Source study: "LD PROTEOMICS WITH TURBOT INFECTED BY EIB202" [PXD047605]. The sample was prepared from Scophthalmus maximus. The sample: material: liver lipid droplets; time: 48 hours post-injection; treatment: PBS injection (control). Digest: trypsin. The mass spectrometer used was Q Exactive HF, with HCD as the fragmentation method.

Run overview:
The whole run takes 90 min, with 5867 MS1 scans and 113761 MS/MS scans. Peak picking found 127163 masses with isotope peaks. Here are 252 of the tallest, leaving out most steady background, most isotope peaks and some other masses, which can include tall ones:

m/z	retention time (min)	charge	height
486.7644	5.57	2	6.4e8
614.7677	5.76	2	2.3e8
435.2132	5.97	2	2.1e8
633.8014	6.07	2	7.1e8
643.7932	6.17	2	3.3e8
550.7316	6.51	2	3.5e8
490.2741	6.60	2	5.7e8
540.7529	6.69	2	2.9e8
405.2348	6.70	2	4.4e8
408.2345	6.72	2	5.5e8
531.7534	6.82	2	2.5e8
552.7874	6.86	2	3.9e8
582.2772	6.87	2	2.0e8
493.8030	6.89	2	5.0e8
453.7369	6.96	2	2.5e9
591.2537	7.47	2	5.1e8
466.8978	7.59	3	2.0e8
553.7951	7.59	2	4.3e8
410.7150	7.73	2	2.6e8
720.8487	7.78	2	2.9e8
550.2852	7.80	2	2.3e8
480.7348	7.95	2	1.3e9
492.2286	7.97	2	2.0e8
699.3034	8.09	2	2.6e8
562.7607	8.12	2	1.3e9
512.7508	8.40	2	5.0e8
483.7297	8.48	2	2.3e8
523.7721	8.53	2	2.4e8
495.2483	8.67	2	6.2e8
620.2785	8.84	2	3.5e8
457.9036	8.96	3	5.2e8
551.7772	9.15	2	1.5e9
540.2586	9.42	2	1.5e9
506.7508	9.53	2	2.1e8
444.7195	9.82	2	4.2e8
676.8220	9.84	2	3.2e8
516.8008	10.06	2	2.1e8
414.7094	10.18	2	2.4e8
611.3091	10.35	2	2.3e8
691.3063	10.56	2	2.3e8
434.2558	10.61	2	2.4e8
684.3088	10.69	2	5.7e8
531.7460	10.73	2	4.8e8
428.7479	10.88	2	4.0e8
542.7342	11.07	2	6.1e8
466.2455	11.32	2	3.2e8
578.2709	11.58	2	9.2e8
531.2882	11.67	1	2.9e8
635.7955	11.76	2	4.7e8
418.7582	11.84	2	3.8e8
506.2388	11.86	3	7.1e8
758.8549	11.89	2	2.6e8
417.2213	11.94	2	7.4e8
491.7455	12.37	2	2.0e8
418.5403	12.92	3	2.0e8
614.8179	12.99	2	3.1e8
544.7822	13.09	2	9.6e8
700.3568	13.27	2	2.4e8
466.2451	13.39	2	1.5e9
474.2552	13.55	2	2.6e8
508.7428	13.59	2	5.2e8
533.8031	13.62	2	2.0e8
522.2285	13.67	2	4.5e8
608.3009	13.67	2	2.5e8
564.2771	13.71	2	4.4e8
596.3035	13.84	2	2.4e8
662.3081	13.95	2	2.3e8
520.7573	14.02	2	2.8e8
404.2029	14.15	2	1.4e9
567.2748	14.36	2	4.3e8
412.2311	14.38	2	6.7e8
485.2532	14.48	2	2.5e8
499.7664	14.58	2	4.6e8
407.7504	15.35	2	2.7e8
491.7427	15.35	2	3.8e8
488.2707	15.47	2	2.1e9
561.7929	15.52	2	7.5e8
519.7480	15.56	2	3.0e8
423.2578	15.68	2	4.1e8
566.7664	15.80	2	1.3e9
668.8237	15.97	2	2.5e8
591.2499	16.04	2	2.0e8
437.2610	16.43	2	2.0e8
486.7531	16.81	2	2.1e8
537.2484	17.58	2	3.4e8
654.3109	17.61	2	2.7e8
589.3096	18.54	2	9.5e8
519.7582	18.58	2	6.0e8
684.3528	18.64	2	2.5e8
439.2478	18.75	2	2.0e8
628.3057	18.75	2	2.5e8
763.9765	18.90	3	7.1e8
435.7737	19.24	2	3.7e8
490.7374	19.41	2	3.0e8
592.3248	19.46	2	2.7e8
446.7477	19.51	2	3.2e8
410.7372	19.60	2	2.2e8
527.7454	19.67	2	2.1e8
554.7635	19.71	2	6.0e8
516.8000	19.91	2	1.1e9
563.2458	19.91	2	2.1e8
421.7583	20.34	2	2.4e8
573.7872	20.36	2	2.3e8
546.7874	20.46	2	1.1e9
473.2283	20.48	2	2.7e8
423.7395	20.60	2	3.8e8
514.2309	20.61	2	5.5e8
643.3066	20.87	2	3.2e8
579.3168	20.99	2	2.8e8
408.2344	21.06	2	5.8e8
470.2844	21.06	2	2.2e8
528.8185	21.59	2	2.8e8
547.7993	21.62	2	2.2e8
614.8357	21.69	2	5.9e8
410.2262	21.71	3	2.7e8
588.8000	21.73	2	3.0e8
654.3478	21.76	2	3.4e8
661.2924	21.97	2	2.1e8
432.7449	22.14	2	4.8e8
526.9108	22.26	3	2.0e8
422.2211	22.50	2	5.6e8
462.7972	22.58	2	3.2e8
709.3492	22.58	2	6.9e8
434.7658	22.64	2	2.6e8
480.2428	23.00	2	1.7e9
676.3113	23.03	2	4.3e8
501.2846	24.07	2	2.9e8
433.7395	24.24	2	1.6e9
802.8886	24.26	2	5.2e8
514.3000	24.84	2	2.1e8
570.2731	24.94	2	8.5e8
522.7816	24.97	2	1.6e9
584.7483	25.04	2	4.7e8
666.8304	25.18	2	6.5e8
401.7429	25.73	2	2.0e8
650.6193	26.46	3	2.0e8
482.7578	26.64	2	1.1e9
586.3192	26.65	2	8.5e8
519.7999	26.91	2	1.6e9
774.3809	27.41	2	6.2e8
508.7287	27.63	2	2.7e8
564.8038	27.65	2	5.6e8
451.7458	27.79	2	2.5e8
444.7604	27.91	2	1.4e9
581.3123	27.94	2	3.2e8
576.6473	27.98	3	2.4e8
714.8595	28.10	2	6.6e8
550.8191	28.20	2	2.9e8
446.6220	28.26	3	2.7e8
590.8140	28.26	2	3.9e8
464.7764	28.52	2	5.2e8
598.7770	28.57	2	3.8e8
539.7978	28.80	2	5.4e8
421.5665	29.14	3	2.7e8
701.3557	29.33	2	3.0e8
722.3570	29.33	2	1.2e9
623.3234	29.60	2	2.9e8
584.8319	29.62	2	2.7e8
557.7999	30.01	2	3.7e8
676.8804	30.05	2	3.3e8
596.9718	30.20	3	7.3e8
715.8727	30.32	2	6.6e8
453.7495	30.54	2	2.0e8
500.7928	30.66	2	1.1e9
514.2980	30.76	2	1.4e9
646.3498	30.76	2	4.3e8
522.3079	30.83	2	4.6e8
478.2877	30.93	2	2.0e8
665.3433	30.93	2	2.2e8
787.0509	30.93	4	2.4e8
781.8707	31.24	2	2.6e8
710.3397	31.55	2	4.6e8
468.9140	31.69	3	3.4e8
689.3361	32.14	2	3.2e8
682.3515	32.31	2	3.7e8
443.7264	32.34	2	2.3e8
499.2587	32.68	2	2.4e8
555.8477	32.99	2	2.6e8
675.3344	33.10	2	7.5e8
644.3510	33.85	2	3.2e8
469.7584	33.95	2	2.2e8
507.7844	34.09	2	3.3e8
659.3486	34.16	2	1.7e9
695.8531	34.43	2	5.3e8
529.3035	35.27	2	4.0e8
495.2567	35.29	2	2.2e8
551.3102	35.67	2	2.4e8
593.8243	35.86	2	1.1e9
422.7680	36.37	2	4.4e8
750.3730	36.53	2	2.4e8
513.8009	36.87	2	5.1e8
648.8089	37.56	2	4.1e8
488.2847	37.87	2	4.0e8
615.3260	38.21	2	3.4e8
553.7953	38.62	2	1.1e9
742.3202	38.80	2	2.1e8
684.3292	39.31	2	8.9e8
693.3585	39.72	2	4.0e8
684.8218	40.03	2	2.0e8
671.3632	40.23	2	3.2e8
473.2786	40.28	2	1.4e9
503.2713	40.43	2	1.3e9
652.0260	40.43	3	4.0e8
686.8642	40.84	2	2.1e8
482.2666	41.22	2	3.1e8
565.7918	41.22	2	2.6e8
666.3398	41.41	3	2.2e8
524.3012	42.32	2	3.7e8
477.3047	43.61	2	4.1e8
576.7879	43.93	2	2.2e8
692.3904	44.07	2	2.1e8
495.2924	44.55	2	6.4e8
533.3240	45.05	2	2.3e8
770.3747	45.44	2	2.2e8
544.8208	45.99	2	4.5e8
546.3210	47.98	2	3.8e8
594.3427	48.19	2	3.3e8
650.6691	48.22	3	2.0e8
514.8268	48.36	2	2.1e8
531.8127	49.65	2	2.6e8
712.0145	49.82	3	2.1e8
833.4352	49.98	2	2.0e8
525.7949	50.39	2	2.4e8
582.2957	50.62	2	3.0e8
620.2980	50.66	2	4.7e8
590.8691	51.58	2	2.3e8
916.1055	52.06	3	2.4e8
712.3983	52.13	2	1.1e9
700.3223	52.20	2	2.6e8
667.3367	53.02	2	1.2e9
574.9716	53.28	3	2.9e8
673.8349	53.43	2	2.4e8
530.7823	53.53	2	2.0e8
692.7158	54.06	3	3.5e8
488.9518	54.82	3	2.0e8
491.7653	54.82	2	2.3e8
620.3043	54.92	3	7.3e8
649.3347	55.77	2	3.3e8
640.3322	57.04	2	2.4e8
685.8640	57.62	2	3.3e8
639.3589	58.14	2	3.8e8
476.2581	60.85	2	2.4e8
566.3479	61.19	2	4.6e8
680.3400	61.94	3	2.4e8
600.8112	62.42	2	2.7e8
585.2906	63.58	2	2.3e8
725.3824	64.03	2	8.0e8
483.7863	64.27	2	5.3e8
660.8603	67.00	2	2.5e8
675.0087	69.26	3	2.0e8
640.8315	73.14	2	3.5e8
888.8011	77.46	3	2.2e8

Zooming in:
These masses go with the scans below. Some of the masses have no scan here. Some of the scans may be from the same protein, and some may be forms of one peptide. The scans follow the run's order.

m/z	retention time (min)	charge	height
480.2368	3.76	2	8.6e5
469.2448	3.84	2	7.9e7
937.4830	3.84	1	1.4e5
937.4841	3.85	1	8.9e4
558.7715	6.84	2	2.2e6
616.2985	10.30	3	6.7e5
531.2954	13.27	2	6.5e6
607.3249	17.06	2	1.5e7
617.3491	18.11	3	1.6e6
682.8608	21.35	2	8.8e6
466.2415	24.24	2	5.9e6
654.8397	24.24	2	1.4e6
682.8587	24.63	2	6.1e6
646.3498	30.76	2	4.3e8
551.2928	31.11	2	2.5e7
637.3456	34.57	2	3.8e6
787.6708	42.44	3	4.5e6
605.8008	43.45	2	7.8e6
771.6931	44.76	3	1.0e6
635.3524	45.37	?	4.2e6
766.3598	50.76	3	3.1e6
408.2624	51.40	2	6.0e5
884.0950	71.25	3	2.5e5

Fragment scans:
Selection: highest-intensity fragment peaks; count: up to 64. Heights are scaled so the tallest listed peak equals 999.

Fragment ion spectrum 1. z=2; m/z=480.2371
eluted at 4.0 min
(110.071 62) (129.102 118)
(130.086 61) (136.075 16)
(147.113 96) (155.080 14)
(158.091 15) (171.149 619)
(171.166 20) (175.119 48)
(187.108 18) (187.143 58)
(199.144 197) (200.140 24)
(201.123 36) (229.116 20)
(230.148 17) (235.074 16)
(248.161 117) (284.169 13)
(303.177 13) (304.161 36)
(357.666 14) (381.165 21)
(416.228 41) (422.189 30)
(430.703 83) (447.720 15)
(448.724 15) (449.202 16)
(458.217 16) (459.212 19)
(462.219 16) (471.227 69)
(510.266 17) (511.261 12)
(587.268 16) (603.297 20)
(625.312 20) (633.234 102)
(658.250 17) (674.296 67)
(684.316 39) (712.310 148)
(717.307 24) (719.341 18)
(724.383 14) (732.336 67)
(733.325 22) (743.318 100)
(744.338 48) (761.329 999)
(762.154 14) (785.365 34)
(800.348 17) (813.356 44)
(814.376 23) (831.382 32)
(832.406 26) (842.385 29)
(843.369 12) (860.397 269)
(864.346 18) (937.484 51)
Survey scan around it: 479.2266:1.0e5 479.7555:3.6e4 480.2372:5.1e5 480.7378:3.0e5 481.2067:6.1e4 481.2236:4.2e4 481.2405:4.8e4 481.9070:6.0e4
Peak annotations:
147.113,y1
248.161,y2
587.268,y5
674.296,y6
761.329,y7
381.165,y7++
860.397,y8
430.703,y8++
199.144,b2
712.310,b7
813.356,b8
129.102,y1-H2O
130.086,y1-NH3
230.148,y2-H2O
743.318,y7-H2O
842.385,y8-H2O
843.369,y8-NH3
422.189,y8-NH3++
171.149,a2
684.316,a7
785.365,a8
471.227,precursor-H2O++
187.108,int(VS)
Putative peptide: VVSSSTETK with a sodium ion in place of a proton (+21.982 Da) (unlocalised)
Chance of being right: 90%
Source protein: Putative keratin type I cytoskeletal 18-like isoform 2 (SMAX5B_002699, A0A2U9C280)

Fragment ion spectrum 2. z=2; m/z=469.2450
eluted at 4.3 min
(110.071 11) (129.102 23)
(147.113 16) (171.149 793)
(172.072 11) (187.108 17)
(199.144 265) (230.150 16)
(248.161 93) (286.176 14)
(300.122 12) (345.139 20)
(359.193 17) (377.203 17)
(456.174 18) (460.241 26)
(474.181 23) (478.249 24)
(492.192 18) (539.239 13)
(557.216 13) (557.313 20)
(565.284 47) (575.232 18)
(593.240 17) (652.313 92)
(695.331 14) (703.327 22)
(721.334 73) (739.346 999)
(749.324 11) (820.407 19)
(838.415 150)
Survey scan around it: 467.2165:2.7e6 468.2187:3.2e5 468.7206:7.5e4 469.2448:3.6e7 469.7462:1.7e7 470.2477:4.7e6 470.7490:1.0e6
Relative to scan 1, the neutral mass is about 21.98 Da lighter. Recurring here: that scan's b2, y1 and y2. Shifted by that mass: that scan's y5 to 565.284, y6 to 652.313, y7 to 739.346, y8 to 838.415.
Peak annotations:
147.113,y1
248.161,y2
377.203,y3
478.249,y4
565.284,y5
652.313,y6
739.346,y7
838.415,y8
199.144,b2
286.176,b3
460.241,b5
129.102,y1-H2O
230.150,y2-H2O
359.193,y3-H2O
721.334,y7-H2O
820.407,y8-H2O
171.149,a2
187.108,int(VS)
Putative peptide: VVSSSTETK
Chance of being right: 99%
Source protein: Putative keratin type I cytoskeletal 18-like isoform 2 (SMAX5B_002699, A0A2U9C280)

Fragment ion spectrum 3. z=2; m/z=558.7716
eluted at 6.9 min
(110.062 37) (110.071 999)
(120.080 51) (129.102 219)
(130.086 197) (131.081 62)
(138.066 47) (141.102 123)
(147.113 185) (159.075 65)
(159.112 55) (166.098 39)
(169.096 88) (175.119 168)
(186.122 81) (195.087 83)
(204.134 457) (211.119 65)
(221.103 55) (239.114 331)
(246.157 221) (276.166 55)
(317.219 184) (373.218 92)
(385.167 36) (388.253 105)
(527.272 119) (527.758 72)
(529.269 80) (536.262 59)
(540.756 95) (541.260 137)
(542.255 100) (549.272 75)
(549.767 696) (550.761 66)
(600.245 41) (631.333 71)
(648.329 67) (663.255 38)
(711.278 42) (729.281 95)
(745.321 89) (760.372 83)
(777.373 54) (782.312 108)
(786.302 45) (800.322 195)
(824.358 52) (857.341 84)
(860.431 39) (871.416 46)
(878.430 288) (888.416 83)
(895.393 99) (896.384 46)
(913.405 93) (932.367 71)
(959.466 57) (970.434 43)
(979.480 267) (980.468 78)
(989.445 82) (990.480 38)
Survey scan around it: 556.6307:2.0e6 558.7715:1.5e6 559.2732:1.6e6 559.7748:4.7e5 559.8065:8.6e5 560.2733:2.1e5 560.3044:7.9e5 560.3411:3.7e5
Peak annotations:
147.113,y1
648.329,y5
777.373,y6
878.430,y7
979.480,y8
239.114,b2
857.341,b7
970.434,b8
129.102,y1-H2O
130.086,y1-NH3
860.431,y7-H2O
221.103,b2-H2O
211.119,a2
549.767,precursor-H2O++
110.071,immonium H
Putative peptide: HTTEDC(cam)LIK
Chance of being right: 99%
Source protein: Ankyrin-2-like (ank2a, A0A8D3CRZ3)

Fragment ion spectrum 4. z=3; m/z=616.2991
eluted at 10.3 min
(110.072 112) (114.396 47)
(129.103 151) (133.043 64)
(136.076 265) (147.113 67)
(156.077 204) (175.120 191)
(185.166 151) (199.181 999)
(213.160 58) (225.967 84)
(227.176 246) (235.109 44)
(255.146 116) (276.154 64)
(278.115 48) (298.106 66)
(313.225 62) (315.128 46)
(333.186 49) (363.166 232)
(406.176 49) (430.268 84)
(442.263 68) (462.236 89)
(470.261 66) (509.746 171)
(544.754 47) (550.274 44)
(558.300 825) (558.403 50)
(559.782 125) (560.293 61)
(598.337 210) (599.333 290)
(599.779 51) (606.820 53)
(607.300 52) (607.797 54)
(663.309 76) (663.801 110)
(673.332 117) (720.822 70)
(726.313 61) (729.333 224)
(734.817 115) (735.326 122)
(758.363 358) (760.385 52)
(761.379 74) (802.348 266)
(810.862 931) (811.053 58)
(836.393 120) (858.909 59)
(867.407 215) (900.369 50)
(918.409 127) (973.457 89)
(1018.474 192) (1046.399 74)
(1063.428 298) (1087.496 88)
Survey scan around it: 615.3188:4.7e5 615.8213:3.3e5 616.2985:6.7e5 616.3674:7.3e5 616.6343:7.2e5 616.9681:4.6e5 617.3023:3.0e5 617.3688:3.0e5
Peak annotations:
175.120,y1
333.186,y3
558.300,y5
673.332,y6
836.393,y7
973.457,y8
1087.496,y9
729.333,y12++
810.862,y13++
867.407,y14++
227.176,b2
663.309,y11-H2O++
663.801,y11-NH3++
720.822,y12-NH3++
802.348,y13-NH3++
199.181,a2
278.115,int(YN)
406.176,int(YNQ)
110.072,immonium H
136.076,immonium Y
Putative peptide: IIYNQQNHYDPQTGR
Chance of being right: 99%
Source protein: Transgelin (F2P81_019199, A0A6A4SBT2)

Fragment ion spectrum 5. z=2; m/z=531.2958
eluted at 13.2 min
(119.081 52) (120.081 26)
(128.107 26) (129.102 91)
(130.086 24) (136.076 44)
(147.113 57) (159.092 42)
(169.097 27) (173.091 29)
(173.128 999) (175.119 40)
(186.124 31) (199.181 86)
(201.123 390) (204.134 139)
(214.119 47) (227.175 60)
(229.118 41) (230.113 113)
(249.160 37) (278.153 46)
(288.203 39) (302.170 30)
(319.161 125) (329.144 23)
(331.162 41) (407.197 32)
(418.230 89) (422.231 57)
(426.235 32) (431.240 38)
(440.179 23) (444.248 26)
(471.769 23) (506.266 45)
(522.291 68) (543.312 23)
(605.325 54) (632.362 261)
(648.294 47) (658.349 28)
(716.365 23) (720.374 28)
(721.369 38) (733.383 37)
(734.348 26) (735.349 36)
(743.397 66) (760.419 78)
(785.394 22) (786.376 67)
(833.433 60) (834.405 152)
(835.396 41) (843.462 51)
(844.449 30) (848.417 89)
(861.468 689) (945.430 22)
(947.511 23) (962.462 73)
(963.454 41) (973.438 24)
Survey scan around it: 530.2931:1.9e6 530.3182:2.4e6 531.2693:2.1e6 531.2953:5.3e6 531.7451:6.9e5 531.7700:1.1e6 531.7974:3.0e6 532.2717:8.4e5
Peak annotations:
147.113,y1
204.134,y2
319.161,y3
418.230,y4
632.362,y6
760.419,y7
861.468,y8
431.240,y8++
201.123,b2
302.170,b3
129.102,y1-H2O
130.086,y1-NH3
186.124,y2-H2O
743.397,y7-NH3
843.462,y8-H2O
844.449,y8-NH3
422.231,y8-H2O++
471.769,y9-H2O++
173.128,a2
522.291,precursor-H2O++
230.113,int(TQ)
331.162,int(TQT)
444.248,int(TQTL)
Putative peptide: TVTQTLVDGK
Chance of being right: 99%
Source protein: Putative keratin type I cytoskeletal 18-like isoform 2 (SMAX5B_002699, A0A2U9C280)

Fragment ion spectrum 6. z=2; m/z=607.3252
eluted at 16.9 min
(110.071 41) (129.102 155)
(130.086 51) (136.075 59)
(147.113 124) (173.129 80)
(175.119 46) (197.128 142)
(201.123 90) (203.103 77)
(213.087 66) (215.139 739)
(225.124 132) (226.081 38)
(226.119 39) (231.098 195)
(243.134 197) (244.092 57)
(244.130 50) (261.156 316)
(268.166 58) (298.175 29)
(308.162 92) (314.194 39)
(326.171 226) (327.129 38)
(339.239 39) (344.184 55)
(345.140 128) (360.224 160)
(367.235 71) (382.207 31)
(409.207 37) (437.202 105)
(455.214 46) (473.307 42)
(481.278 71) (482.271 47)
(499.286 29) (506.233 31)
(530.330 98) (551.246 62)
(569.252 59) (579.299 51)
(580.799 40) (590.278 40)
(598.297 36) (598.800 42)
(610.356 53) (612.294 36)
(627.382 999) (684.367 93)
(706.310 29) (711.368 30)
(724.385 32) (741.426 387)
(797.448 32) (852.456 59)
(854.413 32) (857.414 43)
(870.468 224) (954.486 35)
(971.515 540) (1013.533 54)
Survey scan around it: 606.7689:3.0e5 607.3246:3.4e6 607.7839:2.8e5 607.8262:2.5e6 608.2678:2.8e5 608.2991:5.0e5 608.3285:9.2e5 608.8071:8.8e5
Peak annotations:
147.113,y1
261.156,y2
360.224,y3
473.307,y4
530.330,y5
627.382,y6
314.194,y6++
741.426,y7
870.468,y8
971.515,y9
243.134,b2
344.184,b3
129.102,y1-H2O
130.086,y1-NH3
244.130,y2-NH3
610.356,y6-NH3
852.456,y8-H2O
954.486,y9-NH3
225.124,b2-H2O
326.171,b3-H2O
455.214,b4-H2O
569.252,b5-H2O
215.139,a2
203.103,int(TE-CO)
213.087,int(TE-H2O)
226.081,int(EN-H2O)
231.098,int(TE)
244.092,int(EN)
268.166,int(PGL)
327.129,int(TEN-H2O)
345.140,int(TEN)
367.235,int(PGLV)
382.207,int(NPGL)
481.278,int(PGLVN)
Putative peptide: ELTENPGLVNK
Chance of being right: 99%
Source protein: Glycine cleavage system H protein (gcshb, A0A2U9BC85)

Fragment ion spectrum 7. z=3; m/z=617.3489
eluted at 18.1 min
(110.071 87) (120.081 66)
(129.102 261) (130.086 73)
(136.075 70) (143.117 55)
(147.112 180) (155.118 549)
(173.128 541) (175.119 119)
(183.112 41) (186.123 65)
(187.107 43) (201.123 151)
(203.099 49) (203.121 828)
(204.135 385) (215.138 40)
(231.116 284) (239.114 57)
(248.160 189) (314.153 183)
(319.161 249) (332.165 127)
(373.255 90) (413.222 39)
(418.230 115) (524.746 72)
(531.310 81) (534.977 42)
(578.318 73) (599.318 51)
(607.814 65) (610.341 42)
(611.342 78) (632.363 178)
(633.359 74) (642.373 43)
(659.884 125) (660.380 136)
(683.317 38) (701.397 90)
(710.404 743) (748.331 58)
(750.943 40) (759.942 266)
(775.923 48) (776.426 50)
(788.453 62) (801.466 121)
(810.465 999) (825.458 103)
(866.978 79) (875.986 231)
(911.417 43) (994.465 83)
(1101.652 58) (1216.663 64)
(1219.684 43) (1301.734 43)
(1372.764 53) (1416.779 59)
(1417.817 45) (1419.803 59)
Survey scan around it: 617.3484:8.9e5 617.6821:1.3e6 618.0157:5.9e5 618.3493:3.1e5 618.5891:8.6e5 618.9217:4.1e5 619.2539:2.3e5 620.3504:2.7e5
Against scan 5, this peptide measures about 788.45 Da heavier. Shared peaks include scan 5's b2, y1, y2, y3, y4 and y6. Moved by the same mass, divided by the ion's charge: scan 5's y8++ to 825.458 (y15++ here).
Peak annotations:
147.112,y1
204.135,y2
319.161,y3
418.230,y4
531.310,y5
632.363,y6
825.458,y15++
201.123,b2
129.102,y1-H2O
130.086,y1-NH3
186.123,y2-H2O
187.107,y2-NH3
183.112,b2-H2O
173.128,a2
611.342,precursor-H2O+++
314.153,int(VMT-H2O)
332.165,int(VMT)
Putative peptide: TVKTKVMTVTQ(deam)TLVDGK
Chance of being right: 75%
Other contenders: TVKTKVMTVTQTLVDGK with an M+1 precursor (10%)
The extra dalton could be deamidation or an isotope peak.
Source protein: Putative keratin type I cytoskeletal 18-like isoform 2 (SMAX5B_002699, A0A2U9C280)

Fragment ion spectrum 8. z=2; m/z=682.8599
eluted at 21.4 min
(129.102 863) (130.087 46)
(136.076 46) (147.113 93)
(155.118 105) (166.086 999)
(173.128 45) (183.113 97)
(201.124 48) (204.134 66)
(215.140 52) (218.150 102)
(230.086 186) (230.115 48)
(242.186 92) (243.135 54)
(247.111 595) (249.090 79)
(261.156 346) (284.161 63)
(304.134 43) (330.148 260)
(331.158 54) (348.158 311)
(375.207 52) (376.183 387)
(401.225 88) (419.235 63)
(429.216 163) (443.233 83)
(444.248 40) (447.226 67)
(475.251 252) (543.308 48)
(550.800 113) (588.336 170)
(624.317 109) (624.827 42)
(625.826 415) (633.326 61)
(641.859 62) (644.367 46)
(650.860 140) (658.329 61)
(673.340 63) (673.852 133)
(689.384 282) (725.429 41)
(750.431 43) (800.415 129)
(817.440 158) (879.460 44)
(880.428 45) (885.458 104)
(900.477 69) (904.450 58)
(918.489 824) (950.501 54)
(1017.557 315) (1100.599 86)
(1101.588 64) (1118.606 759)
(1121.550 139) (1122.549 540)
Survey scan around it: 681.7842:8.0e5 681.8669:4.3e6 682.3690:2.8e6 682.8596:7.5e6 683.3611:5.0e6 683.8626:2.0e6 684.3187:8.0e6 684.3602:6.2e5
Peak annotations:
147.113,y1
204.134,y2
376.183,y3
475.251,y4
588.336,y5
689.384,y6
817.440,y7
918.489,y8
1017.557,y9
1118.606,y10
633.326,y11++
247.111,b2
348.158,b3
447.226,b4
129.102,y1-H2O
130.087,y1-NH3
800.415,y7-NH3
900.477,y8-H2O
1100.599,y10-H2O
1101.588,y10-NH3
550.800,y10-H2O++
624.317,y11-H2O++
183.113,b2-CH4SO
284.161,b3-CH4SO
330.148,b3-H2O
429.216,b4-H2O
658.329,b6-H2O
419.235,a4
650.860,precursor-CH4SO++
673.852,precursor-H2O++
173.128,int(TV-CO)
201.124,int(TV)
215.140,int(TL)
230.115,int(TQ)
249.090,int(M(ox)T)
444.248,int(TQTL)
Putative peptide: VM(ox)TVTQTLVD(cam)GK
Chance of being right: 65%
Other contenders: another sequence or form (35%)
Source protein: Putative keratin type I cytoskeletal 18-like isoform 2 (SMAX5B_002699, A0A2U9C280), if the peptide is right

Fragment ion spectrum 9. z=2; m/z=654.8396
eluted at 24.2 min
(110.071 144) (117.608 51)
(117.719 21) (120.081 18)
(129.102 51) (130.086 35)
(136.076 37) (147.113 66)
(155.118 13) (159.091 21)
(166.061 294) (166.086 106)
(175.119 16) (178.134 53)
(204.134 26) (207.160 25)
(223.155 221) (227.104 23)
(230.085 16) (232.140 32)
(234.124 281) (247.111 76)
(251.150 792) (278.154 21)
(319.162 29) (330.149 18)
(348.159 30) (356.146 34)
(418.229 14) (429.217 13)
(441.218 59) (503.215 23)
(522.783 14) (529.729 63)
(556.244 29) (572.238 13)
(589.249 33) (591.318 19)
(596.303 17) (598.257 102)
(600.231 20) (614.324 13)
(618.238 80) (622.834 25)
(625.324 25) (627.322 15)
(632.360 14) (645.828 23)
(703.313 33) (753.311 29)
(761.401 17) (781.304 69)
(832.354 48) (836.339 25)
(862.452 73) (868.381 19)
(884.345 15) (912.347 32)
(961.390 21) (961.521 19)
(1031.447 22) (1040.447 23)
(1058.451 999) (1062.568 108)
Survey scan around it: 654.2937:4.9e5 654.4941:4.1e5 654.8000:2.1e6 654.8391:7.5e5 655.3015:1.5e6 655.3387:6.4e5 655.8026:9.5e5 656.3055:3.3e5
Relative to scan 5, the neutral mass is about 247.09 Da heavier. Shared peaks include that scan's y1, y2, y3, y4 and y6.
Peak annotations:
147.113,y1
204.134,y2
319.162,y3
418.229,y4
632.360,y6
761.401,y7
862.452,y8
961.521,y9
1062.568,y10
247.111,b2
348.159,b3
129.102,y1-H2O
130.086,y1-NH3
522.783,y10-H2O++
596.303,y11-H2O++
330.149,b3-H2O
429.217,b4-H2O
645.828,precursor-H2O++
Putative peptide: VM(ox)TVTQ(deam)TLVDGK
Chance of being right: 90%
Source protein: Putative keratin type I cytoskeletal 18-like isoform 2 (SMAX5B_002699, A0A2U9C280)

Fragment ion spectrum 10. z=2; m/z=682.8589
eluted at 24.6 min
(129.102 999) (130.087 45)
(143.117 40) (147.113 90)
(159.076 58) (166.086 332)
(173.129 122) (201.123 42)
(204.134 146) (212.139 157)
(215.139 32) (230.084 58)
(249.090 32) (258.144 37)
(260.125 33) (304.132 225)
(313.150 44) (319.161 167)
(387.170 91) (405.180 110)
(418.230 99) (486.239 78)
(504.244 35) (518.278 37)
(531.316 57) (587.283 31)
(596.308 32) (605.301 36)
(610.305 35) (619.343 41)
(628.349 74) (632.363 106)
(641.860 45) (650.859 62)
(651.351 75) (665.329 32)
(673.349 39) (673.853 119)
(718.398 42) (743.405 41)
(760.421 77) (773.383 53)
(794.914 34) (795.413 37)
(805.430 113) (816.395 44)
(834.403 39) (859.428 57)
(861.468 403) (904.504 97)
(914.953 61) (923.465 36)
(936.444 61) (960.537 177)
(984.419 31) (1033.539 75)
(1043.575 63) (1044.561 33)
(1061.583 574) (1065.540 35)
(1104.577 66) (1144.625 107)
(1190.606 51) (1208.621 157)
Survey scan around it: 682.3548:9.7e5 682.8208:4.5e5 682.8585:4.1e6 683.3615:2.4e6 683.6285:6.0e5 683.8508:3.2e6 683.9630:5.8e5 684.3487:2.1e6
Compared with scan 9, this peptide measures about 56.04 Da heavier. Shared peaks include scan 9's y1, y2, y3, y4 and y6.
Peak annotations:
147.113,y1
204.134,y2
319.161,y3
418.230,y4
531.316,y5
632.363,y6
760.421,y7
861.468,y8
960.537,y9
1061.583,y10
1208.621,y11
304.132,b2
405.180,b3
504.244,b4
605.301,b5
834.403,b7
130.087,y1-NH3
1043.575,y10-H2O
1044.561,y10-NH3
1144.625,y11-CH4SO
1190.606,y11-H2O
387.170,b3-H2O
486.239,b4-H2O
587.283,b5-H2O
816.395,b7-H2O
129.102,a1
650.859,precursor-CH4SO++
673.853,precursor-H2O++
173.129,int(TV-CO)
201.123,int(TV)
215.139,int(TL)
249.090,int(M(ox)T)
Putative peptide: (cam)-VM(ox)TVTQTLVDGK
Chance of being right: 75%
Other contenders: another sequence or form (25%)
Source protein: Putative keratin type I cytoskeletal 18-like isoform 2 (SMAX5B_002699, A0A2U9C280), if the peptide is right

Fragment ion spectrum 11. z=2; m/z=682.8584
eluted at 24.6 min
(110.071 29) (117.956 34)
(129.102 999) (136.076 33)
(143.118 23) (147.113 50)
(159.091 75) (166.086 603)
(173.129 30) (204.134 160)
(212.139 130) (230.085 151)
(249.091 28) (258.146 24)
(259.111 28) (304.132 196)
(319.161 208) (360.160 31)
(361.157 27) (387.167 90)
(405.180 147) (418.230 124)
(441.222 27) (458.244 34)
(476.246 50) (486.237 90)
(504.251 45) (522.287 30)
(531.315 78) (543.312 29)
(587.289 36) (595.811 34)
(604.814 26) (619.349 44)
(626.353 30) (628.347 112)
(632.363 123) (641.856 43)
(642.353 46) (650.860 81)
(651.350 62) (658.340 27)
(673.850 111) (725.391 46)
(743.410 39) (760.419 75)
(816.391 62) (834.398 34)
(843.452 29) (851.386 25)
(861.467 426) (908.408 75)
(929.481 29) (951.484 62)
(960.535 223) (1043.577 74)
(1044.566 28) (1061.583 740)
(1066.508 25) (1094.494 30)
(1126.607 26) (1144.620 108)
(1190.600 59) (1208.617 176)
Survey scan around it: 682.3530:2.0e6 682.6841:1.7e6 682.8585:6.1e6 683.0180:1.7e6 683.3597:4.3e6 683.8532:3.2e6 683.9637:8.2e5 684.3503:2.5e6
Relative to scan 9, this peptide measures about 56.04 Da heavier. Recurring here: that scan's y1, y2, y3, y4 and y6.
Peak annotations:
147.113,y1
204.134,y2
319.161,y3
418.230,y4
531.315,y5
632.363,y6
760.419,y7
861.467,y8
960.535,y9
1061.583,y10
1208.617,y11
604.814,y11++
304.132,b2
405.180,b3
504.251,b4
834.398,b7
843.452,y8-H2O
1043.577,y10-H2O
1044.566,y10-NH3
522.287,y10-H2O++
1144.620,y11-CH4SO
1190.600,y11-H2O
595.811,y11-H2O++
387.167,b3-H2O
486.237,b4-H2O
587.289,b5-H2O
816.391,b7-H2O
929.481,b8-H2O
129.102,a1
650.860,precursor-CH4SO++
673.850,precursor-H2O++
249.091,int(M(ox)T)
Putative peptide: (cam)-VM(ox)TVTQTLVDGK
Chance of being right: 70%
Other contenders: another sequence or form (30%)
Source protein: Putative keratin type I cytoskeletal 18-like isoform 2 (SMAX5B_002699, A0A2U9C280), if the peptide is right

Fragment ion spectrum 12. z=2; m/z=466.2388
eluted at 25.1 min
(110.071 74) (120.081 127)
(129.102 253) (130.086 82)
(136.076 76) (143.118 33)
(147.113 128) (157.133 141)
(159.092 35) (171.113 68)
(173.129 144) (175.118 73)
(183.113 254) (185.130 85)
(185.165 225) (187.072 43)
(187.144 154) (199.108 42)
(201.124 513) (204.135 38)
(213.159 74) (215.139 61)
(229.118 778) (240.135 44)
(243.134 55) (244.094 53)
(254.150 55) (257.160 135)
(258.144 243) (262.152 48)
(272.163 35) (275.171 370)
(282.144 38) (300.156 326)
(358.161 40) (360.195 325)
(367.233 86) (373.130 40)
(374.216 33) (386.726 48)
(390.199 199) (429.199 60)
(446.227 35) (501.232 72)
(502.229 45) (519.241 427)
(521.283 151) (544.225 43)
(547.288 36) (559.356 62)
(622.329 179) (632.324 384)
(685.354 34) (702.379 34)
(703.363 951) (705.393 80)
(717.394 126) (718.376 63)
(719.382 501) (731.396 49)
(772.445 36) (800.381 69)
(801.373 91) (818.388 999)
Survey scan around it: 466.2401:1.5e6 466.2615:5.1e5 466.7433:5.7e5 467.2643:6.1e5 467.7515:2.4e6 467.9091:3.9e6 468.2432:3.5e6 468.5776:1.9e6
Peak annotations:
147.113,y1
275.171,y2
390.199,y3
519.241,y4
632.324,y5
703.363,y6
818.388,y7
229.118,b2
300.156,b3
129.102,y1-H2O
130.086,y1-NH3
257.160,y2-H2O
258.144,y2-NH3
501.232,y4-H2O
685.354,y6-H2O
800.381,y7-H2O
282.144,b3-H2O
201.124,a2
272.163,a3
157.133,int(AL-CO)
185.130,int(AL)
187.072,int(DA)
215.139,int(LE-CO)
243.134,int(LE)
244.094,int(DQ)
358.161,int(LED)
429.199,int(DALE)
Putative peptide: LDALEDQK
Chance of being right: 99%
Source protein: Putative keratin type I cytoskeletal 18-like isoform 2 (SMAX5B_002699, A0A2U9C280)

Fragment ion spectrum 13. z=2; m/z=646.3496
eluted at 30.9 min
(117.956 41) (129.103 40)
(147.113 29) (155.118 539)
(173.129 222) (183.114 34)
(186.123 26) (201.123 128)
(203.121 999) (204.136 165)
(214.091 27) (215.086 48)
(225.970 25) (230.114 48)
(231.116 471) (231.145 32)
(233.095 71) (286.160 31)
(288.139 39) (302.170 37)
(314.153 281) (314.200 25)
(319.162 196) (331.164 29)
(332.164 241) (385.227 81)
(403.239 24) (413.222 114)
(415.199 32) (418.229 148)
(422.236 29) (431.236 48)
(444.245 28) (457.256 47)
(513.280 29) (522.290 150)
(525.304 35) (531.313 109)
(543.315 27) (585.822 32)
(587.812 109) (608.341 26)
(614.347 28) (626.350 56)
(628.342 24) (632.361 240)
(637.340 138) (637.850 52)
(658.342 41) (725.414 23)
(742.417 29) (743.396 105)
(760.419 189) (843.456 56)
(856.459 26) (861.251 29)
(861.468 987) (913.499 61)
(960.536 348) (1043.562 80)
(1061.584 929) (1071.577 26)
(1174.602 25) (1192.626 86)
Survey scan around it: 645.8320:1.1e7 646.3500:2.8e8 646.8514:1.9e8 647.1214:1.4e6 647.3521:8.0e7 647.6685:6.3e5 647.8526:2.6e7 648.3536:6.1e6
Relative to scan 5, the neutral mass is about 230.11 Da heavier. The peaks in common include scan 5's y1, y2, y3, y4, y6, y7 and y8. Moved by the same mass: that scan's b2 to 431.236 (b4 here).
Peak annotations:
147.113,y1
204.136,y2
319.162,y3
418.229,y4
531.313,y5
632.361,y6
760.419,y7
861.468,y8
960.536,y9
1061.584,y10
1192.626,y11
231.116,b2
332.164,b3
431.236,b4
129.103,y1-H2O
186.123,y2-H2O
614.347,y6-H2O
742.417,y7-H2O
743.396,y7-NH3
843.456,y8-H2O
422.236,y8-H2O++
522.290,y10-H2O++
587.812,y11-H2O++
314.153,b3-H2O
413.222,b4-H2O
856.459,b8-H2O
203.121,a2
403.239,a4
637.340,precursor-H2O++
173.129,int(TV-CO)
183.114,int(TV-H2O)
201.123,int(TV)
215.086,int(MT-H2O)
230.114,int(TQ)
233.095,int(MT)
302.170,int(TVT)
331.164,int(TQT)
444.245,int(TQTL)
Putative peptide: VMTVTQTLVDGK
Chance of being right: 99%
Source protein: Putative keratin type I cytoskeletal 18-like isoform 2 (SMAX5B_002699, A0A2U9C280)

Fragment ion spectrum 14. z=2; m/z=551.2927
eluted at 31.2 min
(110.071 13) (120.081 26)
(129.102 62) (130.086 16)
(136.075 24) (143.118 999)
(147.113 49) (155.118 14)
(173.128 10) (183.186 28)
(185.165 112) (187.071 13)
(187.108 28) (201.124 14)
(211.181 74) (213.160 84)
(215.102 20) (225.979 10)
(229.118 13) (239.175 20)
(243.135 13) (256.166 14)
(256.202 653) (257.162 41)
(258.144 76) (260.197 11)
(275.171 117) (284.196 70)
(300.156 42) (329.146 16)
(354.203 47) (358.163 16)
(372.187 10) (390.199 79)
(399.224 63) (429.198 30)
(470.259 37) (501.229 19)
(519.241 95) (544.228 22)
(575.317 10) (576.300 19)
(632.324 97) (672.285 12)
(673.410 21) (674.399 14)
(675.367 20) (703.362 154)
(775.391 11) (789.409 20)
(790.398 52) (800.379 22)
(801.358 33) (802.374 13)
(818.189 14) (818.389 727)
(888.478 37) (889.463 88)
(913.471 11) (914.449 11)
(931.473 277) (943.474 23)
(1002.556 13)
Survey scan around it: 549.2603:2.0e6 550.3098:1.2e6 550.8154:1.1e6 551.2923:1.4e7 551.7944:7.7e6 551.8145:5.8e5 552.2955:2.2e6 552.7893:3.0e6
Compared with scan 12, the neutral mass is about 170.11 Da heavier. Shared peaks include scan 12's y1, y2, y3, y4, y5, y6 and y7. Shifted by that mass: that scan's b2 to 399.224 (b3 here), b3 to 470.259 (b4 here).
Peak annotations:
147.113,y1
275.171,y2
390.199,y3
519.241,y4
632.324,y5
703.362,y6
818.389,y7
931.473,y8
284.196,b2
399.224,b3
470.259,b4
129.102,y1-H2O
130.086,y1-NH3
257.162,y2-H2O
258.144,y2-NH3
372.187,y3-H2O
501.229,y4-H2O
800.379,y7-H2O
801.358,y7-NH3
913.471,y8-H2O
914.449,y8-NH3
143.118,a1
256.202,a2
187.071,int(DA)
201.124,int(LD-CO)
229.118,int(LD)
243.135,int(LE)
300.156,int(LDA)
358.163,int(LED)
429.198,int(DALE)
Putative peptide: (cam)-LLDALEDQK
Chance of being right: 80%
Other contenders: another sequence or form (20%)
Source protein: Putative keratin type I cytoskeletal 18-like isoform 2 (SMAX5B_002699, A0A2U9C280), if the peptide is right

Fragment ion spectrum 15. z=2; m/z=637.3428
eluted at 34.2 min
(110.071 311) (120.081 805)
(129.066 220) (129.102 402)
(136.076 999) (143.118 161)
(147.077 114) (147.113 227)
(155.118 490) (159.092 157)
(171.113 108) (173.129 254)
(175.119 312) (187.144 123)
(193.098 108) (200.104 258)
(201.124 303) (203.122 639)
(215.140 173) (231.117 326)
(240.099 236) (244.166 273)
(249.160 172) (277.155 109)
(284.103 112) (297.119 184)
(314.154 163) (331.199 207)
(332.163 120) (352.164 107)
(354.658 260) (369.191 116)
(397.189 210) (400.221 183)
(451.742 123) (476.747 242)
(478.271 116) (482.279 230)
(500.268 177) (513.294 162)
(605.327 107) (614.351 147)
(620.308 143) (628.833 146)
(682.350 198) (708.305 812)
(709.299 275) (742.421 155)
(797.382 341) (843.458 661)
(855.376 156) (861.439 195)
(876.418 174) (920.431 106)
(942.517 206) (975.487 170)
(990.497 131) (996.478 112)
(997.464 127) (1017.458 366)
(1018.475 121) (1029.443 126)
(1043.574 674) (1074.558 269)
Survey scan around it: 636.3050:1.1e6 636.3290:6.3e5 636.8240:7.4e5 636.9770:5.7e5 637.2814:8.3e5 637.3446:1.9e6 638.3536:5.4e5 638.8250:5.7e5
Relative to scan 13, the neutral mass is about 18.01 Da lighter. Recurring here: that scan's b2, b3 and y1. Shifted by that mass: scan 13's y4 to 400.221, y5 to 513.294, y6 to 614.351, y7 to 742.421, y8 to 843.458.
Peak annotations:
147.113,y1
400.221,y4
513.294,y5
614.351,y6
742.421,y7
843.458,y8
942.517,y9
1043.574,y10
231.117,b2
332.163,b3
129.102,y1-H2O
314.154,b3-H2O
203.122,a2
628.833,precursor-NH3++
Putative peptide: VMTVTQTLVD(-h2o)GK
Chance of being right: 85%
Other contenders: another sequence or form (15%)
Source protein: Putative keratin type I cytoskeletal 18-like isoform 2 (SMAX5B_002699, A0A2U9C280)

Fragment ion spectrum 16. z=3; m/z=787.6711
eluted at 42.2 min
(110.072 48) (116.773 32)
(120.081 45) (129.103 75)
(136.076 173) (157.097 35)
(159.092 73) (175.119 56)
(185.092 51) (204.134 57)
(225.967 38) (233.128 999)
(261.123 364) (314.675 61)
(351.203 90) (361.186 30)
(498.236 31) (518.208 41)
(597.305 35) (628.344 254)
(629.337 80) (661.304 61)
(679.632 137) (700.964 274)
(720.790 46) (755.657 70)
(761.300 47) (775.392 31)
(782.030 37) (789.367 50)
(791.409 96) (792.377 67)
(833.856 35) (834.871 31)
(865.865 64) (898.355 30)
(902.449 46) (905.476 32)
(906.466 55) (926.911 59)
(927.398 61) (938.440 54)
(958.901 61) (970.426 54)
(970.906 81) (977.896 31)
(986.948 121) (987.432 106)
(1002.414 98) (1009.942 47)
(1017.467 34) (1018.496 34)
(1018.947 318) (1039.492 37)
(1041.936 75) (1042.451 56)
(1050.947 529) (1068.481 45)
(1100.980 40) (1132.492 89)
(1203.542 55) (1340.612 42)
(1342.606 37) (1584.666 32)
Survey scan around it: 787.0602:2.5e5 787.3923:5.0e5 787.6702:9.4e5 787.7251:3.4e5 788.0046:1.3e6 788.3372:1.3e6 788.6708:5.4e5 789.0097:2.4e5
Peak annotations: -
Putative peptide: unidentified

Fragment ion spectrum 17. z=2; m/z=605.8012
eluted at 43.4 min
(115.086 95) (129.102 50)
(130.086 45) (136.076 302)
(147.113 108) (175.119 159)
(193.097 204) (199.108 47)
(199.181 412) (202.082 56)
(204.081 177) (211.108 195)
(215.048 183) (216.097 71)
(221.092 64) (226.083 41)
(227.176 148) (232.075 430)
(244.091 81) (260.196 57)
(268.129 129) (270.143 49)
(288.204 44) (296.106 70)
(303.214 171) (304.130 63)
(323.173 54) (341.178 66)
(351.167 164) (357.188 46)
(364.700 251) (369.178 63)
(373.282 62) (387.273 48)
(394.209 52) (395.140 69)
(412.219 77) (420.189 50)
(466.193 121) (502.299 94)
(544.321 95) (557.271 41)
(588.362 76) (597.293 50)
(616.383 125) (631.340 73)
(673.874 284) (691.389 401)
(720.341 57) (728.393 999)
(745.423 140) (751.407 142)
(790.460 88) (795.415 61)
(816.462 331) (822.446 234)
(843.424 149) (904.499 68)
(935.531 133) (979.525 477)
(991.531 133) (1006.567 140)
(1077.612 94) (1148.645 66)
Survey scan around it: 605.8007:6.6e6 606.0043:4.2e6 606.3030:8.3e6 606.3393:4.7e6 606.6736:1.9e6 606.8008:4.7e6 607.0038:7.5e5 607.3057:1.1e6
Peak annotations:
147.113,y1
260.196,y2
373.282,y3
616.383,y5
745.423,y6
816.462,y7
979.525,y8
232.075,b2
395.140,b3
129.102,y1-H2O
130.086,y1-NH3
728.393,y6-NH3
364.700,y6-NH3++
204.081,a2
597.293,precursor-NH3++
136.076,immonium Y
Putative peptide: AC(cam)YAEGWLIK
Chance of being right: 99%
Source protein: Glycine cleavage system H protein (gcshb, A0A2U9BC85)
Likely co-fragmented peptide: GYSNVFNALAR (2+, m/z 606.31): y1 175.119, b2 221.092, y5 544.321, y6 691.389, y7 790.460, y8 904.499, y9 991.531

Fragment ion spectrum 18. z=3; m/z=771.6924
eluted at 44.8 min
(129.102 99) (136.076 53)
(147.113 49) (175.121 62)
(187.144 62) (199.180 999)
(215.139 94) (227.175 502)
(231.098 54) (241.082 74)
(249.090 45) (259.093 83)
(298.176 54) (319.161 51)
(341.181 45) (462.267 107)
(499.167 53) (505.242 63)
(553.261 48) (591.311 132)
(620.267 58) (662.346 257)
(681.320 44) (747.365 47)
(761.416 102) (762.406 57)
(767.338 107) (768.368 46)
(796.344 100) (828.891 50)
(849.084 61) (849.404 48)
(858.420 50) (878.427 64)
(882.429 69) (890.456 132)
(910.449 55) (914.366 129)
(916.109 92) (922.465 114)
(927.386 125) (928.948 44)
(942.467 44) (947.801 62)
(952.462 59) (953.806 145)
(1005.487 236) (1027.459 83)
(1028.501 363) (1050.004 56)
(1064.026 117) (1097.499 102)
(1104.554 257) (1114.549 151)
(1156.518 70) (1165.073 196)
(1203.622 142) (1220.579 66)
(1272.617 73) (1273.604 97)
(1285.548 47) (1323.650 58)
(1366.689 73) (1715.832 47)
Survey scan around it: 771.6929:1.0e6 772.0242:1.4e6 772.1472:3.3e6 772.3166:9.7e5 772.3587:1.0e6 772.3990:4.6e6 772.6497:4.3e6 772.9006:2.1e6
Peak annotations:
147.113,y1
553.261,y5
681.320,y6
796.344,y7
927.386,y8
1097.499,y10
249.090,b2
1273.604,b11
129.102,y1-H2O
298.176,b3-CH4SO
910.449,b8-CH4SO
136.076,immonium Y
Putative peptide: M(ox)TIEKPEELEGLMDQAGYDK
Chance of being right: 90%
Source protein: Glycine cleavage system H protein (gcshb, A0A2U9BC85)
Likely co-fragmented peptide: EEEELM(ox)FDWGDK (2+, m/z 772.32): b2 259.093, y3 319.161, y4 505.242, y5 620.267, y6 767.338, y7 914.366, y8 1027.459, y10 1285.548

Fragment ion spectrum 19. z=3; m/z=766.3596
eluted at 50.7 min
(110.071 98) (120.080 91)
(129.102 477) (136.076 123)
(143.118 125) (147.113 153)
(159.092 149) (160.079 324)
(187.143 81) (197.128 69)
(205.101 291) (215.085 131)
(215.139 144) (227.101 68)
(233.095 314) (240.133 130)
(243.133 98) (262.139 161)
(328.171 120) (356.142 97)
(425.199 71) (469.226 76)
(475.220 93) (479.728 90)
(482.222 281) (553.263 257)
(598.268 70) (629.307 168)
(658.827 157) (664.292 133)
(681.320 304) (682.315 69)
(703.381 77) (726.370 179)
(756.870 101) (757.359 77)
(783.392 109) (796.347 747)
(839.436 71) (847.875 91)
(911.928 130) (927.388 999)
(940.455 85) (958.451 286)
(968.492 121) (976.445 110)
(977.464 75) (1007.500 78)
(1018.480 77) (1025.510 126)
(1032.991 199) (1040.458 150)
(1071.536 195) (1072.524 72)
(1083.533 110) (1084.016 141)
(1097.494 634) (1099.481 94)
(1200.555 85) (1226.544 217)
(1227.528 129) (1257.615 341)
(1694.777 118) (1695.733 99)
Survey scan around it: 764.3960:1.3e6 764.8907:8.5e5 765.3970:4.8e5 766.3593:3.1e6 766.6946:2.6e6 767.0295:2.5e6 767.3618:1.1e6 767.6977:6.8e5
Relative to scan 18, the neutral mass is about 16.00 Da lighter. Recurring here: scan 18's y1, y5, y6, y7, y8 and y10. Shifted by that mass: scan 18's b2 to 233.095, b11 to 1257.615.
Peak annotations:
147.113,y1
262.139,y2
425.199,y3
482.222,y4
553.263,y5
681.320,y6
796.347,y7
927.388,y8
1040.458,y9
1097.494,y10
1226.544,y11
1694.777,y15
847.875,y15++
911.928,y16++
976.445,y17++
1032.991,y18++
1083.533,y19++
233.095,b2
475.220,b4
958.451,b8
479.728,b8++
1071.536,b9
1257.615,b11
629.307,b11++
1018.480,b18++
129.102,y1-H2O
664.292,y6-NH3
215.085,b2-H2O
328.171,b3-H2O
940.455,b8-H2O
205.101,a2
187.143,int(TI-CO)
197.128,int(TI-H2O)
215.139,int(TI)
227.101,int(PE)
243.133,int(IE)
356.142,int(PEE)
469.226,int(PEEL)
598.268,int(PEELE)
136.076,immonium Y
Putative peptide: MTIEKPEELEGLMDQAGYDK
Chance of being right: 99%
Source protein: Glycine cleavage system H protein (gcshb, A0A2U9BC85)

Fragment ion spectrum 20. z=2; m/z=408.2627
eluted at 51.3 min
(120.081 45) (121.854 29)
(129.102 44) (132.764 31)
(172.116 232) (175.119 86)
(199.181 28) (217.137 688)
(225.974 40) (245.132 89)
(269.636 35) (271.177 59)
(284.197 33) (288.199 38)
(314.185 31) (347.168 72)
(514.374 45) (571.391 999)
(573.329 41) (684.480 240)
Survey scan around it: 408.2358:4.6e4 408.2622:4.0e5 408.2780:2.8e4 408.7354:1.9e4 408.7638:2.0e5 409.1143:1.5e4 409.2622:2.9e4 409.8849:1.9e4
Peak annotations:
175.119,y1
288.199,y2
514.374,y4
571.391,y5
684.480,y6
245.132,b2
271.177,y2-NH3
217.137,a2
284.197,int(IGL)
Putative peptide: MIGLLLR
Chance of being right: 99%
Source protein: Apoptosis facilitator Bcl-2-like protein 14 (LOC118292116, A0A2U9B3A5)

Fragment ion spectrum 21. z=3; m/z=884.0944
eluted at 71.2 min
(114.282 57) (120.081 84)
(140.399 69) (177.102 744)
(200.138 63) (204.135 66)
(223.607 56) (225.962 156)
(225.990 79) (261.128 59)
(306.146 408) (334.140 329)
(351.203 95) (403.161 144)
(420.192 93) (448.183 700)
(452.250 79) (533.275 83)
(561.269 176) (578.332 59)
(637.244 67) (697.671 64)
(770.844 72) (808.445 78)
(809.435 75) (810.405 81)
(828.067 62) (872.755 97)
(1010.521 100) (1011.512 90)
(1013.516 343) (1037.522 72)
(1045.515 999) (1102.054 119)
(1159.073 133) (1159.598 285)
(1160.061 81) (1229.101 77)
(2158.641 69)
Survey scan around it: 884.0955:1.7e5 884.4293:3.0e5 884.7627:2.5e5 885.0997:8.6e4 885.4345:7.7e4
Peak annotations: -
Putative peptide: unidentified

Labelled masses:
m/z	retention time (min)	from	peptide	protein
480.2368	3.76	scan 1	VVSSSTETK + a sodium ion in place of a proton (+21.982 Da) (site open)	Putative keratin type I cytoskeletal 18-like isoform 2 (A0A2U9C280)
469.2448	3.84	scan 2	VVSSSTETK	Putative keratin type I cytoskeletal 18-like isoform 2 (A0A2U9C280)
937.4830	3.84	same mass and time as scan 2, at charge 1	VVSSSTETK	Putative keratin type I cytoskeletal 18-like isoform 2 (A0A2U9C280)
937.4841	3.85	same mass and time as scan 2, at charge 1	VVSSSTETK	Putative keratin type I cytoskeletal 18-like isoform 2 (A0A2U9C280)
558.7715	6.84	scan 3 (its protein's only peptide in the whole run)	HTTEDC(cam)LIK	ank2a (rests on one peptide)
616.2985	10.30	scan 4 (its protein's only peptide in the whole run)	IIYNQQNHYDPQTGR	Transgelin (A0A6A4SBT2) (rests on one peptide)
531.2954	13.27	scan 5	TVTQTLVDGK	Putative keratin type I cytoskeletal 18-like isoform 2 (A0A2U9C280)
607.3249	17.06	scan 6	ELTENPGLVNK	gcshb
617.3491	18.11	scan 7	TVKTKVMTVTQ(deam)TLVDGK (uncertain)	Putative keratin type I cytoskeletal 18-like isoform 2 (A0A2U9C280)
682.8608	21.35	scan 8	VM(ox)TVTQTLVD(cam)GK (uncertain)	Putative keratin type I cytoskeletal 18-like isoform 2 (A0A2U9C280), if the peptide is right
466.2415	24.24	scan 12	LDALEDQK	Putative keratin type I cytoskeletal 18-like isoform 2 (A0A2U9C280)
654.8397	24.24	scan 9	VM(ox)TVTQ(deam)TLVDGK	Putative keratin type I cytoskeletal 18-like isoform 2 (A0A2U9C280)
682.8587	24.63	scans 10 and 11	(cam)-VM(ox)TVTQTLVDGK (uncertain)	Putative keratin type I cytoskeletal 18-like isoform 2 (A0A2U9C280), if the peptide is right
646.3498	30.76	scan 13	VMTVTQTLVDGK	Putative keratin type I cytoskeletal 18-like isoform 2 (A0A2U9C280)
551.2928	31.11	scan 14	(cam)-LLDALEDQK (uncertain)	Putative keratin type I cytoskeletal 18-like isoform 2 (A0A2U9C280), if the peptide is right
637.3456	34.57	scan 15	VMTVTQTLVD(-h2o)GK	Putative keratin type I cytoskeletal 18-like isoform 2 (A0A2U9C280)
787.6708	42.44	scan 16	unlabelled	-
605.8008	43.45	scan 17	AC(cam)YAEGWLIK	gcshb
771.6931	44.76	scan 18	M(ox)TIEKPEELEGLMDQAGYDK	gcshb
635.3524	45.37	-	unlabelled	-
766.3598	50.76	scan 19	MTIEKPEELEGLMDQAGYDK	gcshb
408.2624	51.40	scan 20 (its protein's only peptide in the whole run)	MIGLLLR	Apoptosis facilitator Bcl-2-like protein 14 (A0A2U9B3A5) (rests on one peptide)
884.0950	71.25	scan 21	unlabelled	-

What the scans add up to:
- Scans 1, 2, 5, 7, 9, 12, 13 and 15: 5 peptides of Putative keratin type I cytoskeletal 18-like isoform 2 (SMAX5B_002699, A0A2U9C280). These scans cover residues 400-433 of its 435 residues. Scans 8, 10, 11 and 14 may belong here too.
- Scans 6, 17, 18 and 19: 3 peptides of Glycine cleavage system H protein (gcshb, A0A2U9BC85). These scans cover residues 127-167 of its 174 residues.